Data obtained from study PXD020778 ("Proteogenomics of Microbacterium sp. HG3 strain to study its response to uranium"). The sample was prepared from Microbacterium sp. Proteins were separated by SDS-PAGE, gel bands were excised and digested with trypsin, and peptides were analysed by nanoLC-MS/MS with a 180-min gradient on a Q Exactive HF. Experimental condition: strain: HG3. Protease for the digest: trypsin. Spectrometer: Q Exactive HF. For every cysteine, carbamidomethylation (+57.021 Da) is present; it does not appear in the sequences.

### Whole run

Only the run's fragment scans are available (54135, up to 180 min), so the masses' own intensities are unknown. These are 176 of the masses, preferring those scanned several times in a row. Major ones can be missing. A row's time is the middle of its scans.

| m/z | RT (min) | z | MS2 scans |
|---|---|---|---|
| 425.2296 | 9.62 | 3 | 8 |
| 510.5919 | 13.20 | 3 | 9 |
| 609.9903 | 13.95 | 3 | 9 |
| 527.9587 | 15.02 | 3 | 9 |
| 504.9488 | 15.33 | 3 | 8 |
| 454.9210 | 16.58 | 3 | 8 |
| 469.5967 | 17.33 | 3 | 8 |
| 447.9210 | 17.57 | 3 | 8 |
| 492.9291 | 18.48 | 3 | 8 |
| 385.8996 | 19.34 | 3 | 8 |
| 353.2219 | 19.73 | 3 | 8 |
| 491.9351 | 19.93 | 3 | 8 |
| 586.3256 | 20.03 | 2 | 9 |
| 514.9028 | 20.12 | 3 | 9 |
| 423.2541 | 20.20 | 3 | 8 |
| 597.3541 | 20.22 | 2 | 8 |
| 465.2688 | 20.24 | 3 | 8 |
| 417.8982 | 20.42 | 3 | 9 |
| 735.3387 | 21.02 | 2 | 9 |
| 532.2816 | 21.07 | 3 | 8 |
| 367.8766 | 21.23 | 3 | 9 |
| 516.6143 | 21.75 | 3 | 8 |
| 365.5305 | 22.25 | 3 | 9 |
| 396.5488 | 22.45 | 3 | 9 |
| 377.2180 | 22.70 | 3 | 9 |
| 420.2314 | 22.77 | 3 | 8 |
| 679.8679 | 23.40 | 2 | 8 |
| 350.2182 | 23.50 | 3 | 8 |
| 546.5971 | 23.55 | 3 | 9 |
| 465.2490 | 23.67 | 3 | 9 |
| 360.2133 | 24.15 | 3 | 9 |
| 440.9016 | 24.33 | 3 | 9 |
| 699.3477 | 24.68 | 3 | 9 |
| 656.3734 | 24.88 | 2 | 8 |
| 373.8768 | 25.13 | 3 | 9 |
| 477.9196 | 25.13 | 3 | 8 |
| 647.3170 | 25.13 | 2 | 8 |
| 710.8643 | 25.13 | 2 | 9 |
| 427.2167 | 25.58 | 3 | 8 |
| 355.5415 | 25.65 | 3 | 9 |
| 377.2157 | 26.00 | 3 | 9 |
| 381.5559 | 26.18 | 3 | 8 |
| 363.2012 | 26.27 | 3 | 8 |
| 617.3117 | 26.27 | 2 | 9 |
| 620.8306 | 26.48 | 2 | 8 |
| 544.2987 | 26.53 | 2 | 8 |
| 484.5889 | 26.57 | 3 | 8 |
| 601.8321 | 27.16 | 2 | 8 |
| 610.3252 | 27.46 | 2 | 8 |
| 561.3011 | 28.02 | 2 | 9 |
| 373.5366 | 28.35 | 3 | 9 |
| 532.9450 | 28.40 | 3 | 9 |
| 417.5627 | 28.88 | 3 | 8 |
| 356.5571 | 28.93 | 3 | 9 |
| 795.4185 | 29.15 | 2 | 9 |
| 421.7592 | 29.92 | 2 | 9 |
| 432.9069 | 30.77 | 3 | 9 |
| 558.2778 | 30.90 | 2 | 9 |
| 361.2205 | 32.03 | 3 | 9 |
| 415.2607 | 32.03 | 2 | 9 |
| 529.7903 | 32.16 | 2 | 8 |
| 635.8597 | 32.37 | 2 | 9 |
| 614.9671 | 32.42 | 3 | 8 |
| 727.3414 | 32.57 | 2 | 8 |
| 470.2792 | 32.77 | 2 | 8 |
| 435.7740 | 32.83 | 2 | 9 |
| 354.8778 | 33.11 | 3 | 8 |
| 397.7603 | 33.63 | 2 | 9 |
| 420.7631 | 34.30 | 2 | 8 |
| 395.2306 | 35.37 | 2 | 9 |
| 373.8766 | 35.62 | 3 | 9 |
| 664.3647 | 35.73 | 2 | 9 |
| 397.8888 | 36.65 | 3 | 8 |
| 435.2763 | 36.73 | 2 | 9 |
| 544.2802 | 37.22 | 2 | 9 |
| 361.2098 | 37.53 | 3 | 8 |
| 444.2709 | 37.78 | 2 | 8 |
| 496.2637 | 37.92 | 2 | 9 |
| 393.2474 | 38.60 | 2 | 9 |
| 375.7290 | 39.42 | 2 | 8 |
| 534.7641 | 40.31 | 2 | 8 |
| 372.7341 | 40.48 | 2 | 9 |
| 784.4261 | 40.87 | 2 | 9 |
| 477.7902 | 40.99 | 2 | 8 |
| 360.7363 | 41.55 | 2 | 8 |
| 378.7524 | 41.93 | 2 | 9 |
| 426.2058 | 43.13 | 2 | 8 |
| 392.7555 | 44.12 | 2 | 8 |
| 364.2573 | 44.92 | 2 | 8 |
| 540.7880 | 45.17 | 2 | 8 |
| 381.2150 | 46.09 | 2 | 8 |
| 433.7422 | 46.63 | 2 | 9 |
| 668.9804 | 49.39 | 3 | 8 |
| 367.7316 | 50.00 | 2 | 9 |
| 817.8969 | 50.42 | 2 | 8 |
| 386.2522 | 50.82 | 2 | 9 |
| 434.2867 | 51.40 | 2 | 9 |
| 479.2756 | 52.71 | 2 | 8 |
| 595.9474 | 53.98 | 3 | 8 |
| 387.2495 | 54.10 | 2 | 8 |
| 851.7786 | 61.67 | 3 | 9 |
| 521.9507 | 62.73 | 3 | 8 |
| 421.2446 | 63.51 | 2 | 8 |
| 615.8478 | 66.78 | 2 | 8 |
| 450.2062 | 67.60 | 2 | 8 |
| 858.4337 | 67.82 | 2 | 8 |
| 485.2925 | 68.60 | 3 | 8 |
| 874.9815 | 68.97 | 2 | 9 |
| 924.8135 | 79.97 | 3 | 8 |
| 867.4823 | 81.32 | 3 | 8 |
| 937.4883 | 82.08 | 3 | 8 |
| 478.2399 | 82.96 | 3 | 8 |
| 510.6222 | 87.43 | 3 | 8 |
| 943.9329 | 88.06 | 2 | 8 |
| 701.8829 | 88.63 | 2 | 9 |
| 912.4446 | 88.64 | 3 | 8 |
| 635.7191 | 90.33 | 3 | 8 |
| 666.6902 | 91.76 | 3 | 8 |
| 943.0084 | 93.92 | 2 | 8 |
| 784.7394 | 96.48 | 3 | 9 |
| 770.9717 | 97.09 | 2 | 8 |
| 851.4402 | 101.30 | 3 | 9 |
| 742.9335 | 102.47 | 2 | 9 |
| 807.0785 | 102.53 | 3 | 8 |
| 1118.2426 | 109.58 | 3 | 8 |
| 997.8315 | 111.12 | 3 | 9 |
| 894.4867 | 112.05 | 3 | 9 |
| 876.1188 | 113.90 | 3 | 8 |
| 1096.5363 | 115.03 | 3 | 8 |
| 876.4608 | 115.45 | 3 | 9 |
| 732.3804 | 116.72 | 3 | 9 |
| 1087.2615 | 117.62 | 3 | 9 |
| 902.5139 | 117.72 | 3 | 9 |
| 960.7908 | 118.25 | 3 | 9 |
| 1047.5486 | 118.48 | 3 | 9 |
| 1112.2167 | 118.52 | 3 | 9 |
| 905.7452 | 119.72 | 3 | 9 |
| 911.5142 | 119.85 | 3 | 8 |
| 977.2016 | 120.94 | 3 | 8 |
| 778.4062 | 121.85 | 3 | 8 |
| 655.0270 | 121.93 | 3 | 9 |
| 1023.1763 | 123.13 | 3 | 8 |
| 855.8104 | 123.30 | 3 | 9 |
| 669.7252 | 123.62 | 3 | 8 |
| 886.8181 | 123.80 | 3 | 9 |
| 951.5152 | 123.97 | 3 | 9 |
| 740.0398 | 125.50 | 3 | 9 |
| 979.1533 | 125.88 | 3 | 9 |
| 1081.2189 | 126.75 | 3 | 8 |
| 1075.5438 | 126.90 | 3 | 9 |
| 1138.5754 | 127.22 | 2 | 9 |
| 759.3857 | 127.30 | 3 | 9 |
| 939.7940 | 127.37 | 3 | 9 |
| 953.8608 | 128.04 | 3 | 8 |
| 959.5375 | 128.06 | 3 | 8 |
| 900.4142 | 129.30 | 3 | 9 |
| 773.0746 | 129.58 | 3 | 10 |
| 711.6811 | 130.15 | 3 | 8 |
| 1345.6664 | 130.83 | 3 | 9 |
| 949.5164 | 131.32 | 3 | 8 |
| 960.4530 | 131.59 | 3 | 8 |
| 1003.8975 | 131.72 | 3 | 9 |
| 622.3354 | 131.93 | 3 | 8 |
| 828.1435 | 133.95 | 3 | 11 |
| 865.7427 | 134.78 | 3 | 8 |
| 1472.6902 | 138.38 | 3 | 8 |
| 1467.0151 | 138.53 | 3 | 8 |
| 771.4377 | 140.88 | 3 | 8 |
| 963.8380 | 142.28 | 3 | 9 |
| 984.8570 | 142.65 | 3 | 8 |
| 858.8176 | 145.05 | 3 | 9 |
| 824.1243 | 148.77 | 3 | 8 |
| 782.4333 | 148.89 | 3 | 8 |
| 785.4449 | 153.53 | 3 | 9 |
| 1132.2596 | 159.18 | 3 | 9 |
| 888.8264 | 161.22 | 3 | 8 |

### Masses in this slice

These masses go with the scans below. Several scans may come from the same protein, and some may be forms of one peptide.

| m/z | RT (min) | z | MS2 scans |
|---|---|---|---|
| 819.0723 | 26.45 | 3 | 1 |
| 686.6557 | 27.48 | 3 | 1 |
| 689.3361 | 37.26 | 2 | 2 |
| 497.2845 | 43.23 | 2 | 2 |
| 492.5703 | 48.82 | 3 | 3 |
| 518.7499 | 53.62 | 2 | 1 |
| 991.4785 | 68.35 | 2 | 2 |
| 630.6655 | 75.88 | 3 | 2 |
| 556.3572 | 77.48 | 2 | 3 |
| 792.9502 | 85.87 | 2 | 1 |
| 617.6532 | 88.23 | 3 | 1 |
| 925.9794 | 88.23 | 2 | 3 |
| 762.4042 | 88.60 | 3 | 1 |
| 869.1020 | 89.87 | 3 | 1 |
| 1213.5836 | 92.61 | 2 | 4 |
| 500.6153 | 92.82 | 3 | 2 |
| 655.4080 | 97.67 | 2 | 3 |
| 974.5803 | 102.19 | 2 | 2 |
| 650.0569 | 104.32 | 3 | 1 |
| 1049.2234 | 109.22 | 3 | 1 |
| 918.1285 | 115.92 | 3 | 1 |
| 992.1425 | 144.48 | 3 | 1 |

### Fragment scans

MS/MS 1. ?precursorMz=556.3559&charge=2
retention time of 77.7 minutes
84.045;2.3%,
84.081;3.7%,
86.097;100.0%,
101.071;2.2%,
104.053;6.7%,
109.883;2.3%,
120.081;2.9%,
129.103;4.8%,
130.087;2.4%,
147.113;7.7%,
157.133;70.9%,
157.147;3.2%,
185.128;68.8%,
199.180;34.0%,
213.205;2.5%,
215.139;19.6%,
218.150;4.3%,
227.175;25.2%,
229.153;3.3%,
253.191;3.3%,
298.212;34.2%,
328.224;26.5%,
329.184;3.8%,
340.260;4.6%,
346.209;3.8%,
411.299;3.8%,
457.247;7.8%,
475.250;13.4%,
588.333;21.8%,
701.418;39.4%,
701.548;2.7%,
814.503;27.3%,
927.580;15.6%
Marked peaks: 84.045: imm(E-H2O); 84.081: imm(K-NH3); 86.097: imm(L/I); 101.071: imm(Q); 129.103: y1-H2O; 130.087: y1-NH3; 147.113: y1; 157.133: a2; 185.128: b2; 199.180: internal IL-CO; 218.150: y2; 227.175: internal IL; 298.212: b3; 329.184: y3-NH3; 340.260: internal ILI; 346.209: y3; 411.299: b4; 475.250: y4; 588.333: y5; 701.418: y6; 814.503: y7; 927.580: y8
Suggested sequence: AILILLEQAK
Match probability: 99%
Protein: Threonine ammonia-lyase (ilvA, A0ACD4B3C6, Microbacterium maritypicum)

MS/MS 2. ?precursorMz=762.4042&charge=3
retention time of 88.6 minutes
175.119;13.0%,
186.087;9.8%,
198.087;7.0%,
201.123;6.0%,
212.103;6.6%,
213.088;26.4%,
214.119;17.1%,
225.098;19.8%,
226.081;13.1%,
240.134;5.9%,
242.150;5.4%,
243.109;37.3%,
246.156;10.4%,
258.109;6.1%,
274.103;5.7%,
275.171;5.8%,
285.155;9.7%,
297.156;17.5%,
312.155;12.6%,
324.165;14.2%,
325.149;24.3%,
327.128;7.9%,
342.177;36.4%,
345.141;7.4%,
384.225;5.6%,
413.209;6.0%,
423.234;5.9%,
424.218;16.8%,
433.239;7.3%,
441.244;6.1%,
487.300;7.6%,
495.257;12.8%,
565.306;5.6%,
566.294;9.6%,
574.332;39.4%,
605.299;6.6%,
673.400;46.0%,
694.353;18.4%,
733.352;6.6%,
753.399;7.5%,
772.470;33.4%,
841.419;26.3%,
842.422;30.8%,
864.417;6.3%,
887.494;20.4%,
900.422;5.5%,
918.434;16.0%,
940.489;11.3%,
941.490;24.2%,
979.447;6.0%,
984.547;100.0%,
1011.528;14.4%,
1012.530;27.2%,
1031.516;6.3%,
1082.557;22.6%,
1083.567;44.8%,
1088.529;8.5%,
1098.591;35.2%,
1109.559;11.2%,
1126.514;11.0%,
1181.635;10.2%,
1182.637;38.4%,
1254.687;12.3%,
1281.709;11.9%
Marked peaks: 175.119: y1; 186.087: internal GAG; 201.123: b2; 240.134: b3-H2O; 246.156: y2; 258.109: internal GEA; 274.103: internal SGE; 312.155: internal PDV; 327.128: internal NPD; 345.141: internal SGEA; 384.225: internal LGVN; 487.300: y4; 574.332: y5; 605.299: b6; 673.400: y6; 733.352: b8; 772.470: y7; 887.494: y8; 900.422: b10-H2O; 918.434: b10; 941.490: y19-NH3^2; 984.547: y9; 1031.516: b11; 1088.529: b12; 1098.591: y10; 1254.687: y12
Suggested sequence: LSGEAFGAGQLGVNPDVVSQIAR
Match probability: 99%
Likely co-fragmented peptide: QNVVAAVFGGFSAGAK [z=2] - 243.109: b2; 275.171: y3; 342.177: b3; 433.239: y5; 441.244: b4; 694.353: y8; 841.419: y9; 940.489: y10; 1011.528: y11; 1082.557: y12; 1181.635: y13

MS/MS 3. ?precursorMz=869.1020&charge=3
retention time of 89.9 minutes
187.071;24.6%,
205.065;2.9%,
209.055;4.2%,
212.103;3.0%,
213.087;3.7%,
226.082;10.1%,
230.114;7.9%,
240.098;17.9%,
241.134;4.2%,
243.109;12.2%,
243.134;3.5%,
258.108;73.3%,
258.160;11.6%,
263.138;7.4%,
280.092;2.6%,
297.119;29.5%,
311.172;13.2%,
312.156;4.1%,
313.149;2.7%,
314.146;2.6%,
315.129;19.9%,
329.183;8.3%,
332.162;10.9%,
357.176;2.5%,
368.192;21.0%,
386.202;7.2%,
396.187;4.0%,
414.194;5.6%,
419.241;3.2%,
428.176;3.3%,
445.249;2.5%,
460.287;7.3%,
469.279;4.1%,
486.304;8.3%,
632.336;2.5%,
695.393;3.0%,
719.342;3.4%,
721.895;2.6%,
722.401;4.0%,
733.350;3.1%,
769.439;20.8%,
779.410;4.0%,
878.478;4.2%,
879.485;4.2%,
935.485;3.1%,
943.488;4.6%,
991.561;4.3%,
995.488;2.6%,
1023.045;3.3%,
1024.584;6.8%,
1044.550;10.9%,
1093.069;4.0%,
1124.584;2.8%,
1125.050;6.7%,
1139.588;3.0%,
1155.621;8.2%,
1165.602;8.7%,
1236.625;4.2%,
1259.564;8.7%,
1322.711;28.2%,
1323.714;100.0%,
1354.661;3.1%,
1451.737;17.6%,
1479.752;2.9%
Marked peaks: 187.071: b2; 230.114: a3; 240.098: b3-H2O; 258.108: b3; 329.183: a4; 357.176: b4; 386.202: a5; 396.187: b5-H2O; 414.194: b5; 469.279: y4-NH3; 486.304: y4; 721.895: y12^2; 722.401: y12^2 isotope; 769.439: y6; 779.410: y13^2; 1024.584: y9; 1125.050: y20^2
Suggested sequence: ADAVGM(ox)N(deam)GTLTDFRDGVVPWPTLR
Match probability: 50%
Lower-ranked matches: ADAVGM(ox)NGTLTDFRDGVVPWPTLR as its M+1 isotope 40%
Protein: Ketoacyl-ACP synthase III (NMQ05_08235, A0ACD4BAV6, Microbacterium maritypicum)

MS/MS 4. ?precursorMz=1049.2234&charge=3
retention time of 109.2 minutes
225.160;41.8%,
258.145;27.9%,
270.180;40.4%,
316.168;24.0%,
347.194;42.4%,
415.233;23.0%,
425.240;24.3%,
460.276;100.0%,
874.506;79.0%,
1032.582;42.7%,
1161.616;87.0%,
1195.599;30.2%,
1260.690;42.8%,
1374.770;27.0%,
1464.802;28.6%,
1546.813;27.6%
Marked peaks: 258.145: y2-H2O; 270.180: b3; 316.168: internal PFA; 347.194: y3; 415.233: internal PFAV; 425.240: internal PVLD; 460.276: y4; 874.506: y8; 1032.582: y10; 1161.616: y11; 1260.690: y12
Suggested sequence: GLVPVLDDLDRAAQHGDLVEGTPFAVIAEK
Match probability: 60%

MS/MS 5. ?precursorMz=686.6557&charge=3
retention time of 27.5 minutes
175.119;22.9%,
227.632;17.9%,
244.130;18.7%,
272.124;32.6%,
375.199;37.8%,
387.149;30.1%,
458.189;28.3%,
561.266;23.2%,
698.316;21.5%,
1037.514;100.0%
Marked peaks: 175.119: y1; 244.130: a3; 272.124: b3; 375.199: y3; 387.149: b4; 458.189: b5; 561.266: y5; 698.316: y6; 1037.514: y9
Suggested sequence: N(deam)GVDAIYTADPNKHADAER
Match probability: 85%
Protein: UMP kinase (pyrH, A0ACD4B1L8, Microbacterium maritypicum)

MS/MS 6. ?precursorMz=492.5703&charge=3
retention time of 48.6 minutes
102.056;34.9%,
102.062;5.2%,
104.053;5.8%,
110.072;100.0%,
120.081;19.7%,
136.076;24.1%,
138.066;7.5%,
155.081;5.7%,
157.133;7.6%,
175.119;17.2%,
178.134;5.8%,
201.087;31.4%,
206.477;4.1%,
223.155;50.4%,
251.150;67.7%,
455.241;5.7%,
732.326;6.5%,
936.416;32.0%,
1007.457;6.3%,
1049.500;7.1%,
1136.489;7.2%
Marked peaks: no ion series assigned
Suggested sequence: unknown

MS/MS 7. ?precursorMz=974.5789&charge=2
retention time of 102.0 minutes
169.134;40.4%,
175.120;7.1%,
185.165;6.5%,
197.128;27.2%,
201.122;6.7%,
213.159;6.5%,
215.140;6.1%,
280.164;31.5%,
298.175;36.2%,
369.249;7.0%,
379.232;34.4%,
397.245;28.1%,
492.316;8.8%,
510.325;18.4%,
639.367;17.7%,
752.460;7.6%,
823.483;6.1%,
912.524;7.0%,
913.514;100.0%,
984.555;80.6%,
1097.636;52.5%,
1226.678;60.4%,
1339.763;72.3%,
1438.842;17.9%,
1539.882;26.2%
Marked peaks: 169.134: internal VP-CO; 175.120: y1; 185.165: a2; 197.128: internal VP; 201.122: internal VT; 213.159: b2; 280.164: internal PVT-H2O; 298.175: internal PVT; 397.245: internal VPVT; 492.316: b5-H2O; 510.325: b5; 913.514: y8; 984.555: y9; 1097.636: y10; 1226.678: y11; 1339.763: y12; 1438.842: y13; 1539.882: y14
Suggested sequence: LVPVTVIELAPN(deam)VVTQVR
Match probability: 55%
Lower-ranked matches: LVPVTVIELAPNVVTQ(deam)VR 40%
Protein: Large ribosomal subunit protein uL3 (rplC, A0AAJ5V914, Microbacterium maritypicum)

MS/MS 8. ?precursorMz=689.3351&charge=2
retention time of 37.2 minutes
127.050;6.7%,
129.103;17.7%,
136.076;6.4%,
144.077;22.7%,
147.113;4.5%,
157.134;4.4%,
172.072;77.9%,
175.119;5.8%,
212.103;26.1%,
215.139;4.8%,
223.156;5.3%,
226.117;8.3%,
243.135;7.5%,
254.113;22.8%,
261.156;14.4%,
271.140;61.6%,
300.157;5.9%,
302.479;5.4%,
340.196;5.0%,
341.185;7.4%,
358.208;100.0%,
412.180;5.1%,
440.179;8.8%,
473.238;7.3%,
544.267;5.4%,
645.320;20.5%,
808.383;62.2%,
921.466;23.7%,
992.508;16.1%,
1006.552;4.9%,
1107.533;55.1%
Marked peaks: 129.103: y1-H2O; 136.076: imm(Y); 144.077: a2; 147.113: y1; 172.072: b2; 212.103: internal PN; 254.113: b3-NH3; 261.156: y2; 271.140: b3; 300.157: internal DAI; 340.196: y3-H2O; 341.185: y3-NH3; 358.208: y3; 440.179: b5-NH3; 473.238: y4; 544.267: y5; 645.320: y6; 808.383: y7; 921.466: y8; 992.508: y9; 1107.533: y10
Suggested sequence: NGVDAIYTADPNK
Match probability: 99%
Protein: UMP kinase (pyrH, A0ACD4B1L8, Microbacterium maritypicum)

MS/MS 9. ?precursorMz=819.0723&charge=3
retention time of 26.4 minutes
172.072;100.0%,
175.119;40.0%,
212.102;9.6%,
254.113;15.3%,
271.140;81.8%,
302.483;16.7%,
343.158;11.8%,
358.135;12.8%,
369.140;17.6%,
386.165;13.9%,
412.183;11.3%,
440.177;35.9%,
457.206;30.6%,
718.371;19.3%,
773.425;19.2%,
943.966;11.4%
Marked peaks: 172.072: b2; 175.119: y1; 212.102: internal PN; 254.113: b3-NH3; 271.140: b3; 343.158: internal GVDA; 369.140: b4-NH3; 386.165: b4; 440.177: b5-NH3; 457.206: b5; 718.371: y12^2; 773.425: y6
Suggested sequence: NGVDAIYTADPNKHADAERIER
Match probability: 90%
Protein: UMP kinase (pyrH, A0ACD4B1L8, Microbacterium maritypicum)

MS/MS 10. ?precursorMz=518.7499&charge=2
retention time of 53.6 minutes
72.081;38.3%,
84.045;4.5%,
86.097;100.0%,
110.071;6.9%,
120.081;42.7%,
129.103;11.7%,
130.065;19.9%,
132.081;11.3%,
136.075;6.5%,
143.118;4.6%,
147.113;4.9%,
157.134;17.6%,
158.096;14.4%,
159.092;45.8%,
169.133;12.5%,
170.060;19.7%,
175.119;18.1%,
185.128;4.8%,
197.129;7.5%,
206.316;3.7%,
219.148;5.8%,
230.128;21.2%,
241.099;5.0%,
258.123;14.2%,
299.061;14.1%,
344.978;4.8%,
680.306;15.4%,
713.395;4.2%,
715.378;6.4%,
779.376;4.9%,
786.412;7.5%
Marked peaks: 72.081: imm(V); 84.045: imm(E-H2O); 129.103: y1-H2O; 147.113: y1; 159.092: imm(W); 230.128: a2; 258.123: b2; 680.306: y5; 715.378: y6-CH4SO; 779.376: y6; 786.412: y7-CH4SO
Suggested sequence: WAVWEM(ox)AK
Match probability: 90%
Protein: Ketoacyl-ACP synthase III (NMQ05_08235, A0ACD4BAV6, Microbacterium maritypicum)

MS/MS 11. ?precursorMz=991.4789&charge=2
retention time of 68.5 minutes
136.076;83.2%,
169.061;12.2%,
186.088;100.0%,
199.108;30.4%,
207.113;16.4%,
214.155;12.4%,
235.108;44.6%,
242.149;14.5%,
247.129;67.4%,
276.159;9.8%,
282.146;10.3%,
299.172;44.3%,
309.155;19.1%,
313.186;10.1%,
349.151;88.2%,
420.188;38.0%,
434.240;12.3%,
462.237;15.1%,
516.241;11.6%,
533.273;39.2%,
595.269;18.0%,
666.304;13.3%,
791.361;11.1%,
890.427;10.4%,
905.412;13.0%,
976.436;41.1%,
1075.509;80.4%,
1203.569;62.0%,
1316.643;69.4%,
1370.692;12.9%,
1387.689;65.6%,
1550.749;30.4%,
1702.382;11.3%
Marked peaks: 136.076: imm(Y); 186.088: internal NA; 199.108: b2; 207.113: internal AY-CO; 214.155: internal QI-CO; 235.108: internal AY; 242.149: internal QI; 247.129: y2; 299.172: internal AVQ; 313.186: internal QIA; 349.151: internal YNA; 420.188: internal AYGQ; 462.237: internal YGQI; 595.269: y5; 666.304: y6; 791.361: b7; 890.427: y8-NH3; 905.412: b8; 976.436: b9; 1075.509: b10; 1203.569: b11; 1316.643: b12; 1387.689: b13; 1550.749: b14
Suggested sequence: TPEKDGYNAVQIAYGQID
Match probability: 99%
Protein: Large ribosomal subunit protein uL3 (rplC, A0AAJ5V914, Microbacterium maritypicum)

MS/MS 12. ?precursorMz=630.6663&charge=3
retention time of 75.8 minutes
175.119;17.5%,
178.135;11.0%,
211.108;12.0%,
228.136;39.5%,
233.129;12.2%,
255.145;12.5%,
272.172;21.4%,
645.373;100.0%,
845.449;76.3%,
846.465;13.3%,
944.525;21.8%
Marked peaks: 175.119: y1; 211.108: b2-NH3; 228.136: b2; 255.145: y2-NH3; 272.172: y2; 645.373: y5; 845.449: y7; 944.525: y8
Suggested sequence: VQSAISMTQVAEPYIPR
Match probability: 90%
Protein: UMP kinase (pyrH, A0ACD4B1L8, Microbacterium maritypicum)

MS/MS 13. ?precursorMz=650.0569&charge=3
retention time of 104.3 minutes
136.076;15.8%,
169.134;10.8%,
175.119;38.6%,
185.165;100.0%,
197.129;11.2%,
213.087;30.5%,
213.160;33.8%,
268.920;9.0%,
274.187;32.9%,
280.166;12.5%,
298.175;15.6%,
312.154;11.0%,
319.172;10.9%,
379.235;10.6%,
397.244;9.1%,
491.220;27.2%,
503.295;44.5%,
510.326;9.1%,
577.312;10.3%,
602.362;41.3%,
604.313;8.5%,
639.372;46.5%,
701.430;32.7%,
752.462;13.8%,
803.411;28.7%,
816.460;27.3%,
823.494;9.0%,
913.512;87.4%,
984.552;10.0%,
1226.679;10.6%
Marked peaks: 169.134: internal VP-CO; 175.119: y1; 185.165: a2; 197.129: internal VP; 213.087: internal PN(deam); 213.160: b2; 274.187: y2; 280.166: internal PVT-H2O; 298.175: internal PVT; 312.154: internal PN(deam)V; 397.244: internal VPVT; 503.295: y4; 510.326: b5; 602.362: y5; 639.372: internal PVTVIE; 701.430: y6; 816.460: y7; 913.512: y8; 984.552: y9; 1226.679: y11
Suggested sequence: LVPVTVIELAPN(deam)VVTQVR
Match probability: 99%
Protein: Large ribosomal subunit protein uL3 (rplC, A0AAJ5V914, Microbacterium maritypicum)

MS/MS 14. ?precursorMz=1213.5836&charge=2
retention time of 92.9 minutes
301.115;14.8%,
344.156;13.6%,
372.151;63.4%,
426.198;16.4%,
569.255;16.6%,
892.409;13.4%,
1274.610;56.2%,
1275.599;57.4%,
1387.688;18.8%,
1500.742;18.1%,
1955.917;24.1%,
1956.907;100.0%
Marked peaks: 301.115: b3; 344.156: a4; 372.151: b4; 569.255: internal PNEDL; 892.409: y7; 1274.610: y11; 1387.688: y12; 1500.742: y13; 1955.917: y17
Suggested sequence: GENAVPNEDLIGPIDSSDEWIR
Match probability: 90%
Protein: Ketoacyl-ACP synthase III (NMQ05_08235, A0ACD4BAV6, Microbacterium maritypicum)

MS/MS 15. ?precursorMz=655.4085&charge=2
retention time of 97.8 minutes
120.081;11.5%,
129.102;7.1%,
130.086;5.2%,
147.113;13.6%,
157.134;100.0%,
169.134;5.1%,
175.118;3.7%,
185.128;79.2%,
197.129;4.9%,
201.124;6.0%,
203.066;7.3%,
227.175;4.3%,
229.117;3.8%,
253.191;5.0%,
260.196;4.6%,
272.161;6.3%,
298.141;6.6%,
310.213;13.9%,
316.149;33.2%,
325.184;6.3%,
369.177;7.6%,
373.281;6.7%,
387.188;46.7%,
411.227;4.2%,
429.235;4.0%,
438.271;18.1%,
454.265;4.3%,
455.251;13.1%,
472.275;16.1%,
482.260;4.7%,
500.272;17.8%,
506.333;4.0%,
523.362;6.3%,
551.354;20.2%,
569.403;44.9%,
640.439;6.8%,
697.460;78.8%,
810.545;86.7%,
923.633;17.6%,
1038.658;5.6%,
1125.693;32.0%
Marked peaks: 129.102: y1-H2O; 130.086: y1-NH3; 147.113: y1; 157.134: a2; 169.134: internal PV-CO; 185.128: b2; 197.129: internal PV; 201.124: internal LS; 203.066: internal SD; 227.175: internal IL; 229.117: internal DI; 260.196: y2; 272.161: b3; 298.141: internal LSD-H2O; 310.213: internal PVL; 316.149: internal LSD; 325.184: internal GAPV; 369.177: b4-H2O; 373.281: y3; 387.188: b4; 429.235: internal LSDI; 472.275: a5; 482.260: b5-H2O; 500.272: b5; 569.403: y5; 640.439: y6; 697.460: y7; 810.545: y8; 923.633: y9; 1038.658: y10; 1125.693: y11
Suggested sequence: ALSDILGAPVLLK
Match probability: 99%
Protein: Threonine ammonia-lyase (ilvA, A0ACD4B3C6, Microbacterium maritypicum)

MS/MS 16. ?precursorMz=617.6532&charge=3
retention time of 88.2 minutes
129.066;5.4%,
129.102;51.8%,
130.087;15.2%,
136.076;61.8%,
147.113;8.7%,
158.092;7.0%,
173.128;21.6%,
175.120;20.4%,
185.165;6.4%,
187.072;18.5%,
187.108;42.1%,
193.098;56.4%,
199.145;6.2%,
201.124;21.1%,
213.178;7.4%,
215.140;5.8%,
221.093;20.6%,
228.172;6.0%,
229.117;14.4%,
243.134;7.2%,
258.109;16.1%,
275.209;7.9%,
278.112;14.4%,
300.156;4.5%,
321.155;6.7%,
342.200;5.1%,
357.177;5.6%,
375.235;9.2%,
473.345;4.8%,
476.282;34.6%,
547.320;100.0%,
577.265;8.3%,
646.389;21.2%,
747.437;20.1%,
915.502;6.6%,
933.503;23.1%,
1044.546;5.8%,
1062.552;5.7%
Marked peaks: 129.066: internal GA; 136.076: imm(Y); 158.092: y1-NH3; 173.128: internal TV-CO; 175.120: y1; 187.072: internal EG; 193.098: a2; 199.145: internal VV; 201.124: internal TV; 215.140: internal LE-CO; 221.093: b2; 229.117: internal EV; 243.134: internal LE; 258.109: internal GAE; 278.112: b3; 300.156: internal AEV; 342.200: internal VLE; 357.177: internal GAEV; 375.235: y3; 476.282: y4; 547.320: y5; 577.265: b6; 646.389: y6; 747.437: y7; 915.502: y9-H2O; 933.503: y9; 1044.546: y10-H2O; 1062.552: y10
Suggested sequence: GYGAEVVLEGETVATSLR
Match probability: 99%
Protein: Threonine ammonia-lyase (ilvA, A0ACD4B3C6, Microbacterium maritypicum)

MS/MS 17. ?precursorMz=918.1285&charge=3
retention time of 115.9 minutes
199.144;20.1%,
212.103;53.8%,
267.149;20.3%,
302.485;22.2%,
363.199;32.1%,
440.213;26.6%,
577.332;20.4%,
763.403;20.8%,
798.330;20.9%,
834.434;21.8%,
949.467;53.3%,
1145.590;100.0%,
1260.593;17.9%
Marked peaks: 199.144: internal VV; 212.103: internal PN; 363.199: y3; 440.213: internal PNLD; 577.332: y5; 763.403: y6; 834.434: y7; 949.467: y8; 1145.590: y10; 1260.593: y11
Suggested sequence: GGIDGIVVVPNLDQDDPVDAWTISTR
Match probability: 60%
Protein: DUF3093 domain-containing protein (MLI01_19670, A0A4Y4B8P0, Microbacterium maritypicum), if the peptide is right

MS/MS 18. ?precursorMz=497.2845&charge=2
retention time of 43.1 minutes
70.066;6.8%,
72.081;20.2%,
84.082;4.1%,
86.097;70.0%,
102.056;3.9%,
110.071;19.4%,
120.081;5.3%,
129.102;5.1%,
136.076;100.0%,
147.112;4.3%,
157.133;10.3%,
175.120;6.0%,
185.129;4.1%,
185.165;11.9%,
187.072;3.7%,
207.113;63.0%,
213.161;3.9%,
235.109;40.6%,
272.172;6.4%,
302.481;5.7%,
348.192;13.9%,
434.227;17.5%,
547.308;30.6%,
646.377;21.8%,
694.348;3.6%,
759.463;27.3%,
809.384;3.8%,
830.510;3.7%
Marked peaks: 72.081: imm(V); 84.082: imm(K-NH3); 86.097: imm(L/I); 102.056: imm(E); 129.102: y1-H2O; 136.076: imm(Y); 147.112: y1; 157.133: internal AL-CO; 185.129: internal AL; 185.165: internal LV-CO; 207.113: a2; 213.161: internal LV; 235.109: b2; 348.192: b3; 434.227: y4; 547.308: y5; 646.377: y6; 759.463: y7; 830.510: y8
Suggested sequence: YALVIGTEK
Match probability: 99%
Protein: Ketoacyl-ACP synthase III (NMQ05_08235, A0ACD4BAV6, Microbacterium maritypicum)

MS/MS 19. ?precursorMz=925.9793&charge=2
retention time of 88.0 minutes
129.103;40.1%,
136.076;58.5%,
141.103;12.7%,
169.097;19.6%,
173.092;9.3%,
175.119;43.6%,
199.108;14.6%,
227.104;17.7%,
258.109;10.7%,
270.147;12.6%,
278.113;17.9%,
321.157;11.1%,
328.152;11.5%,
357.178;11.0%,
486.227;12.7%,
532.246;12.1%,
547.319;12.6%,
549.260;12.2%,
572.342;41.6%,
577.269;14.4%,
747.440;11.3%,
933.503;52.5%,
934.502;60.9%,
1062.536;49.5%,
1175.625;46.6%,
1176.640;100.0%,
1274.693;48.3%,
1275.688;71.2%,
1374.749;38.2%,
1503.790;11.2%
The same neutral mass as scan 16, at another charge and at about the same time. Recurring here: scan 16's b3, b6, y1, y5, y7, y9 and y10.
Marked peaks: 136.076: imm(Y); 173.092: internal AT; 175.119: y1; 258.109: internal GAE; 278.113: b3; 357.178: internal GAEV; 547.319: y5; 577.269: b6; 747.440: y7; 933.503: y9; 934.502: y9 isotope; 1062.536: y10; 1175.625: y11; 1274.693: y12; 1275.688: y12 isotope
Suggested sequence: GYGAEVVLEGETVATSLR
Match probability: 90%
Protein: Threonine ammonia-lyase (ilvA, A0ACD4B3C6, Microbacterium maritypicum)

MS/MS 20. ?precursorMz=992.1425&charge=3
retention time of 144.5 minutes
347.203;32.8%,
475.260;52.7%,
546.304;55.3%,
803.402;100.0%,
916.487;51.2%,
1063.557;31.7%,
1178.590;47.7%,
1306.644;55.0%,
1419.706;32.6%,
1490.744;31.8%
Marked peaks: 347.203: y3; 475.260: y5; 546.304: y6; 803.402: y8; 916.487: y9; 1063.557: y10; 1178.590: y11; 1306.644: y12; 1419.706: y13; 1490.744: y14
Suggested sequence: ADYMGMLGTVMNSLALQDFLEQAGAATR
Match probability: 45%
Lower-ranked matches: ADYM(ox)GMLGTVMNALALQDFLEQAGAATR 45%
Protein: a variant or close relative of UMP kinase (pyrH, A0ACD4B1L8, Microbacterium maritypicum), if the peptide is right

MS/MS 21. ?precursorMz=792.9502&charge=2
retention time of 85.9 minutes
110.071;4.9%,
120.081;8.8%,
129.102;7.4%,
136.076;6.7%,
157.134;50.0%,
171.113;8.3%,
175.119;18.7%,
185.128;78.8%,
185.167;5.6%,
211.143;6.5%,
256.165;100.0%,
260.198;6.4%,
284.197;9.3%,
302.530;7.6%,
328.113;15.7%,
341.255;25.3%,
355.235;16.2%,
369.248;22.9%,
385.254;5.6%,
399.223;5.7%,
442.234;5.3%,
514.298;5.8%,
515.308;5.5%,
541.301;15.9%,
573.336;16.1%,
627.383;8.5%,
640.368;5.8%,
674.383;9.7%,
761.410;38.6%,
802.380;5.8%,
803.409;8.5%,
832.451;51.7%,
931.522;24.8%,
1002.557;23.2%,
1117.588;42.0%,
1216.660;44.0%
Marked peaks: 129.102: y1-H2O; 157.134: a2; 171.113: internal AV; 185.128: b2; 256.165: b3; 260.198: y2; 284.197: internal AIV; 341.255: a4; 369.248: b4; 399.223: internal AIVD; 573.336: y6; 674.383: y7; 761.410: y8; 832.451: y9; 931.522: y10; 1002.557: y11; 1117.588: y12; 1216.660: y13
Suggested sequence: ALAIVDAVASTGANALK
Match probability: 99%

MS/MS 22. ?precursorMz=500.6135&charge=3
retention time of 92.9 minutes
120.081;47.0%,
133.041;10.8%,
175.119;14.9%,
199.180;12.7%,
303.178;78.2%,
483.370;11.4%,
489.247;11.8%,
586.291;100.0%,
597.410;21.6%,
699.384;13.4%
Marked peaks: 120.081: imm(F); 175.119: y1; 199.180: a2; 303.178: y2; 489.247: y4; 586.291: y5; 699.384: y6
Suggested sequence: LLDLFAQLPADQR
Match probability: 90%

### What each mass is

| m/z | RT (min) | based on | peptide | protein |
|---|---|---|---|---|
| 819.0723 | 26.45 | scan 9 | NGVDAIYTADPNKHADAERIER | pyrH |
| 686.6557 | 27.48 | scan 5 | N(deam)GVDAIYTADPNKHADAER | pyrH |
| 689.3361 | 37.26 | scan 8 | NGVDAIYTADPNK | pyrH |
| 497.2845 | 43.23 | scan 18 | YALVIGTEK | Ketoacyl-ACP synthase III (A0ACD4BAV6) |
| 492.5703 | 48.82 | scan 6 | unlabelled | - |
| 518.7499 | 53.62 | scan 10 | WAVWEM(ox)AK | Ketoacyl-ACP synthase III (A0ACD4BAV6) |
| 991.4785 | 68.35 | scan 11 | TPEKDGYNAVQIAYGQID | rplC |
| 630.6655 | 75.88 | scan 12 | VQSAISMTQVAEPYIPR | pyrH |
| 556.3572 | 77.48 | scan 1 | AILILLEQAK | ilvA |
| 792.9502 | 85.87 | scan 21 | ALAIVDAVASTGANALK | - |
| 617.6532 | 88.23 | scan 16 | GYGAEVVLEGETVATSLR | ilvA |
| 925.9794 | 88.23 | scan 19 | GYGAEVVLEGETVATSLR | ilvA |
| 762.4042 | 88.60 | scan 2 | LSGEAFGAGQLGVNPDVVSQIAR | - |
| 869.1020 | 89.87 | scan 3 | ADAVGM(ox)N(deam)GTLTDFRDGVVPWPTLR (uncertain) | Ketoacyl-ACP synthase III (A0ACD4BAV6) |
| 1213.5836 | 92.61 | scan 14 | GENAVPNEDLIGPIDSSDEWIR | Ketoacyl-ACP synthase III (A0ACD4BAV6) |
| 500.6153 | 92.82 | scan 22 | LLDLFAQLPADQR | - |
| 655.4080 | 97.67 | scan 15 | ALSDILGAPVLLK | ilvA |
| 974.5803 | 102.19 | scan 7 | LVPVTVIELAPN(deam)VVTQVR (site uncertain) | rplC |
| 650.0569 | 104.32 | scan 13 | LVPVTVIELAPN(deam)VVTQVR | rplC |
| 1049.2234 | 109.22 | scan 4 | GLVPVLDDLDRAAQHGDLVEGTPFAVIAEK (uncertain) | - |
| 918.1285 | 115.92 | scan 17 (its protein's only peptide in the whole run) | GGIDGIVVVPNLDQDDPVDAWTISTR (uncertain) | DUF3093 domain-containing protein (A0A4Y4B8P0), if the peptide is right (rests on one peptide) |
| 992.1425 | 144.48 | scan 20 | ADYMGMLGTVMNSLALQDFLEQAGAATR (only a guess) | a variant or close relative of pyrH, if the peptide is right |

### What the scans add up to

- Scans 1, 15, 16 and 19: 3 peptides of Threonine ammonia-lyase (ilvA, A0ACD4B3C6, Microbacterium maritypicum). These scans cover residues 31-43, 115-132 and 269-278 of its 409 residues.
- Scans 3, 10, 14 and 18: 4 peptides of Ketoacyl-ACP synthase III (NMQ05_08235, A0ACD4BAV6, Microbacterium maritypicum). These scans cover residues 24-45, 144-152, 197-220 and 229-236 of its 333 residues.
- Scans 5, 8, 9 and 12: 4 peptides of UMP kinase (pyrH, A0ACD4B1L8, Microbacterium maritypicum). These scans cover residues 100-116 and 162-183 of its 238 residues. Scan 20 may belong here too.
- Scans 7, 11 and 13: 2 peptides of Large ribosomal subunit protein uL3 (rplC, A0AAJ5V914, Microbacterium maritypicum). These scans cover residues 29-64 of its 219 residues.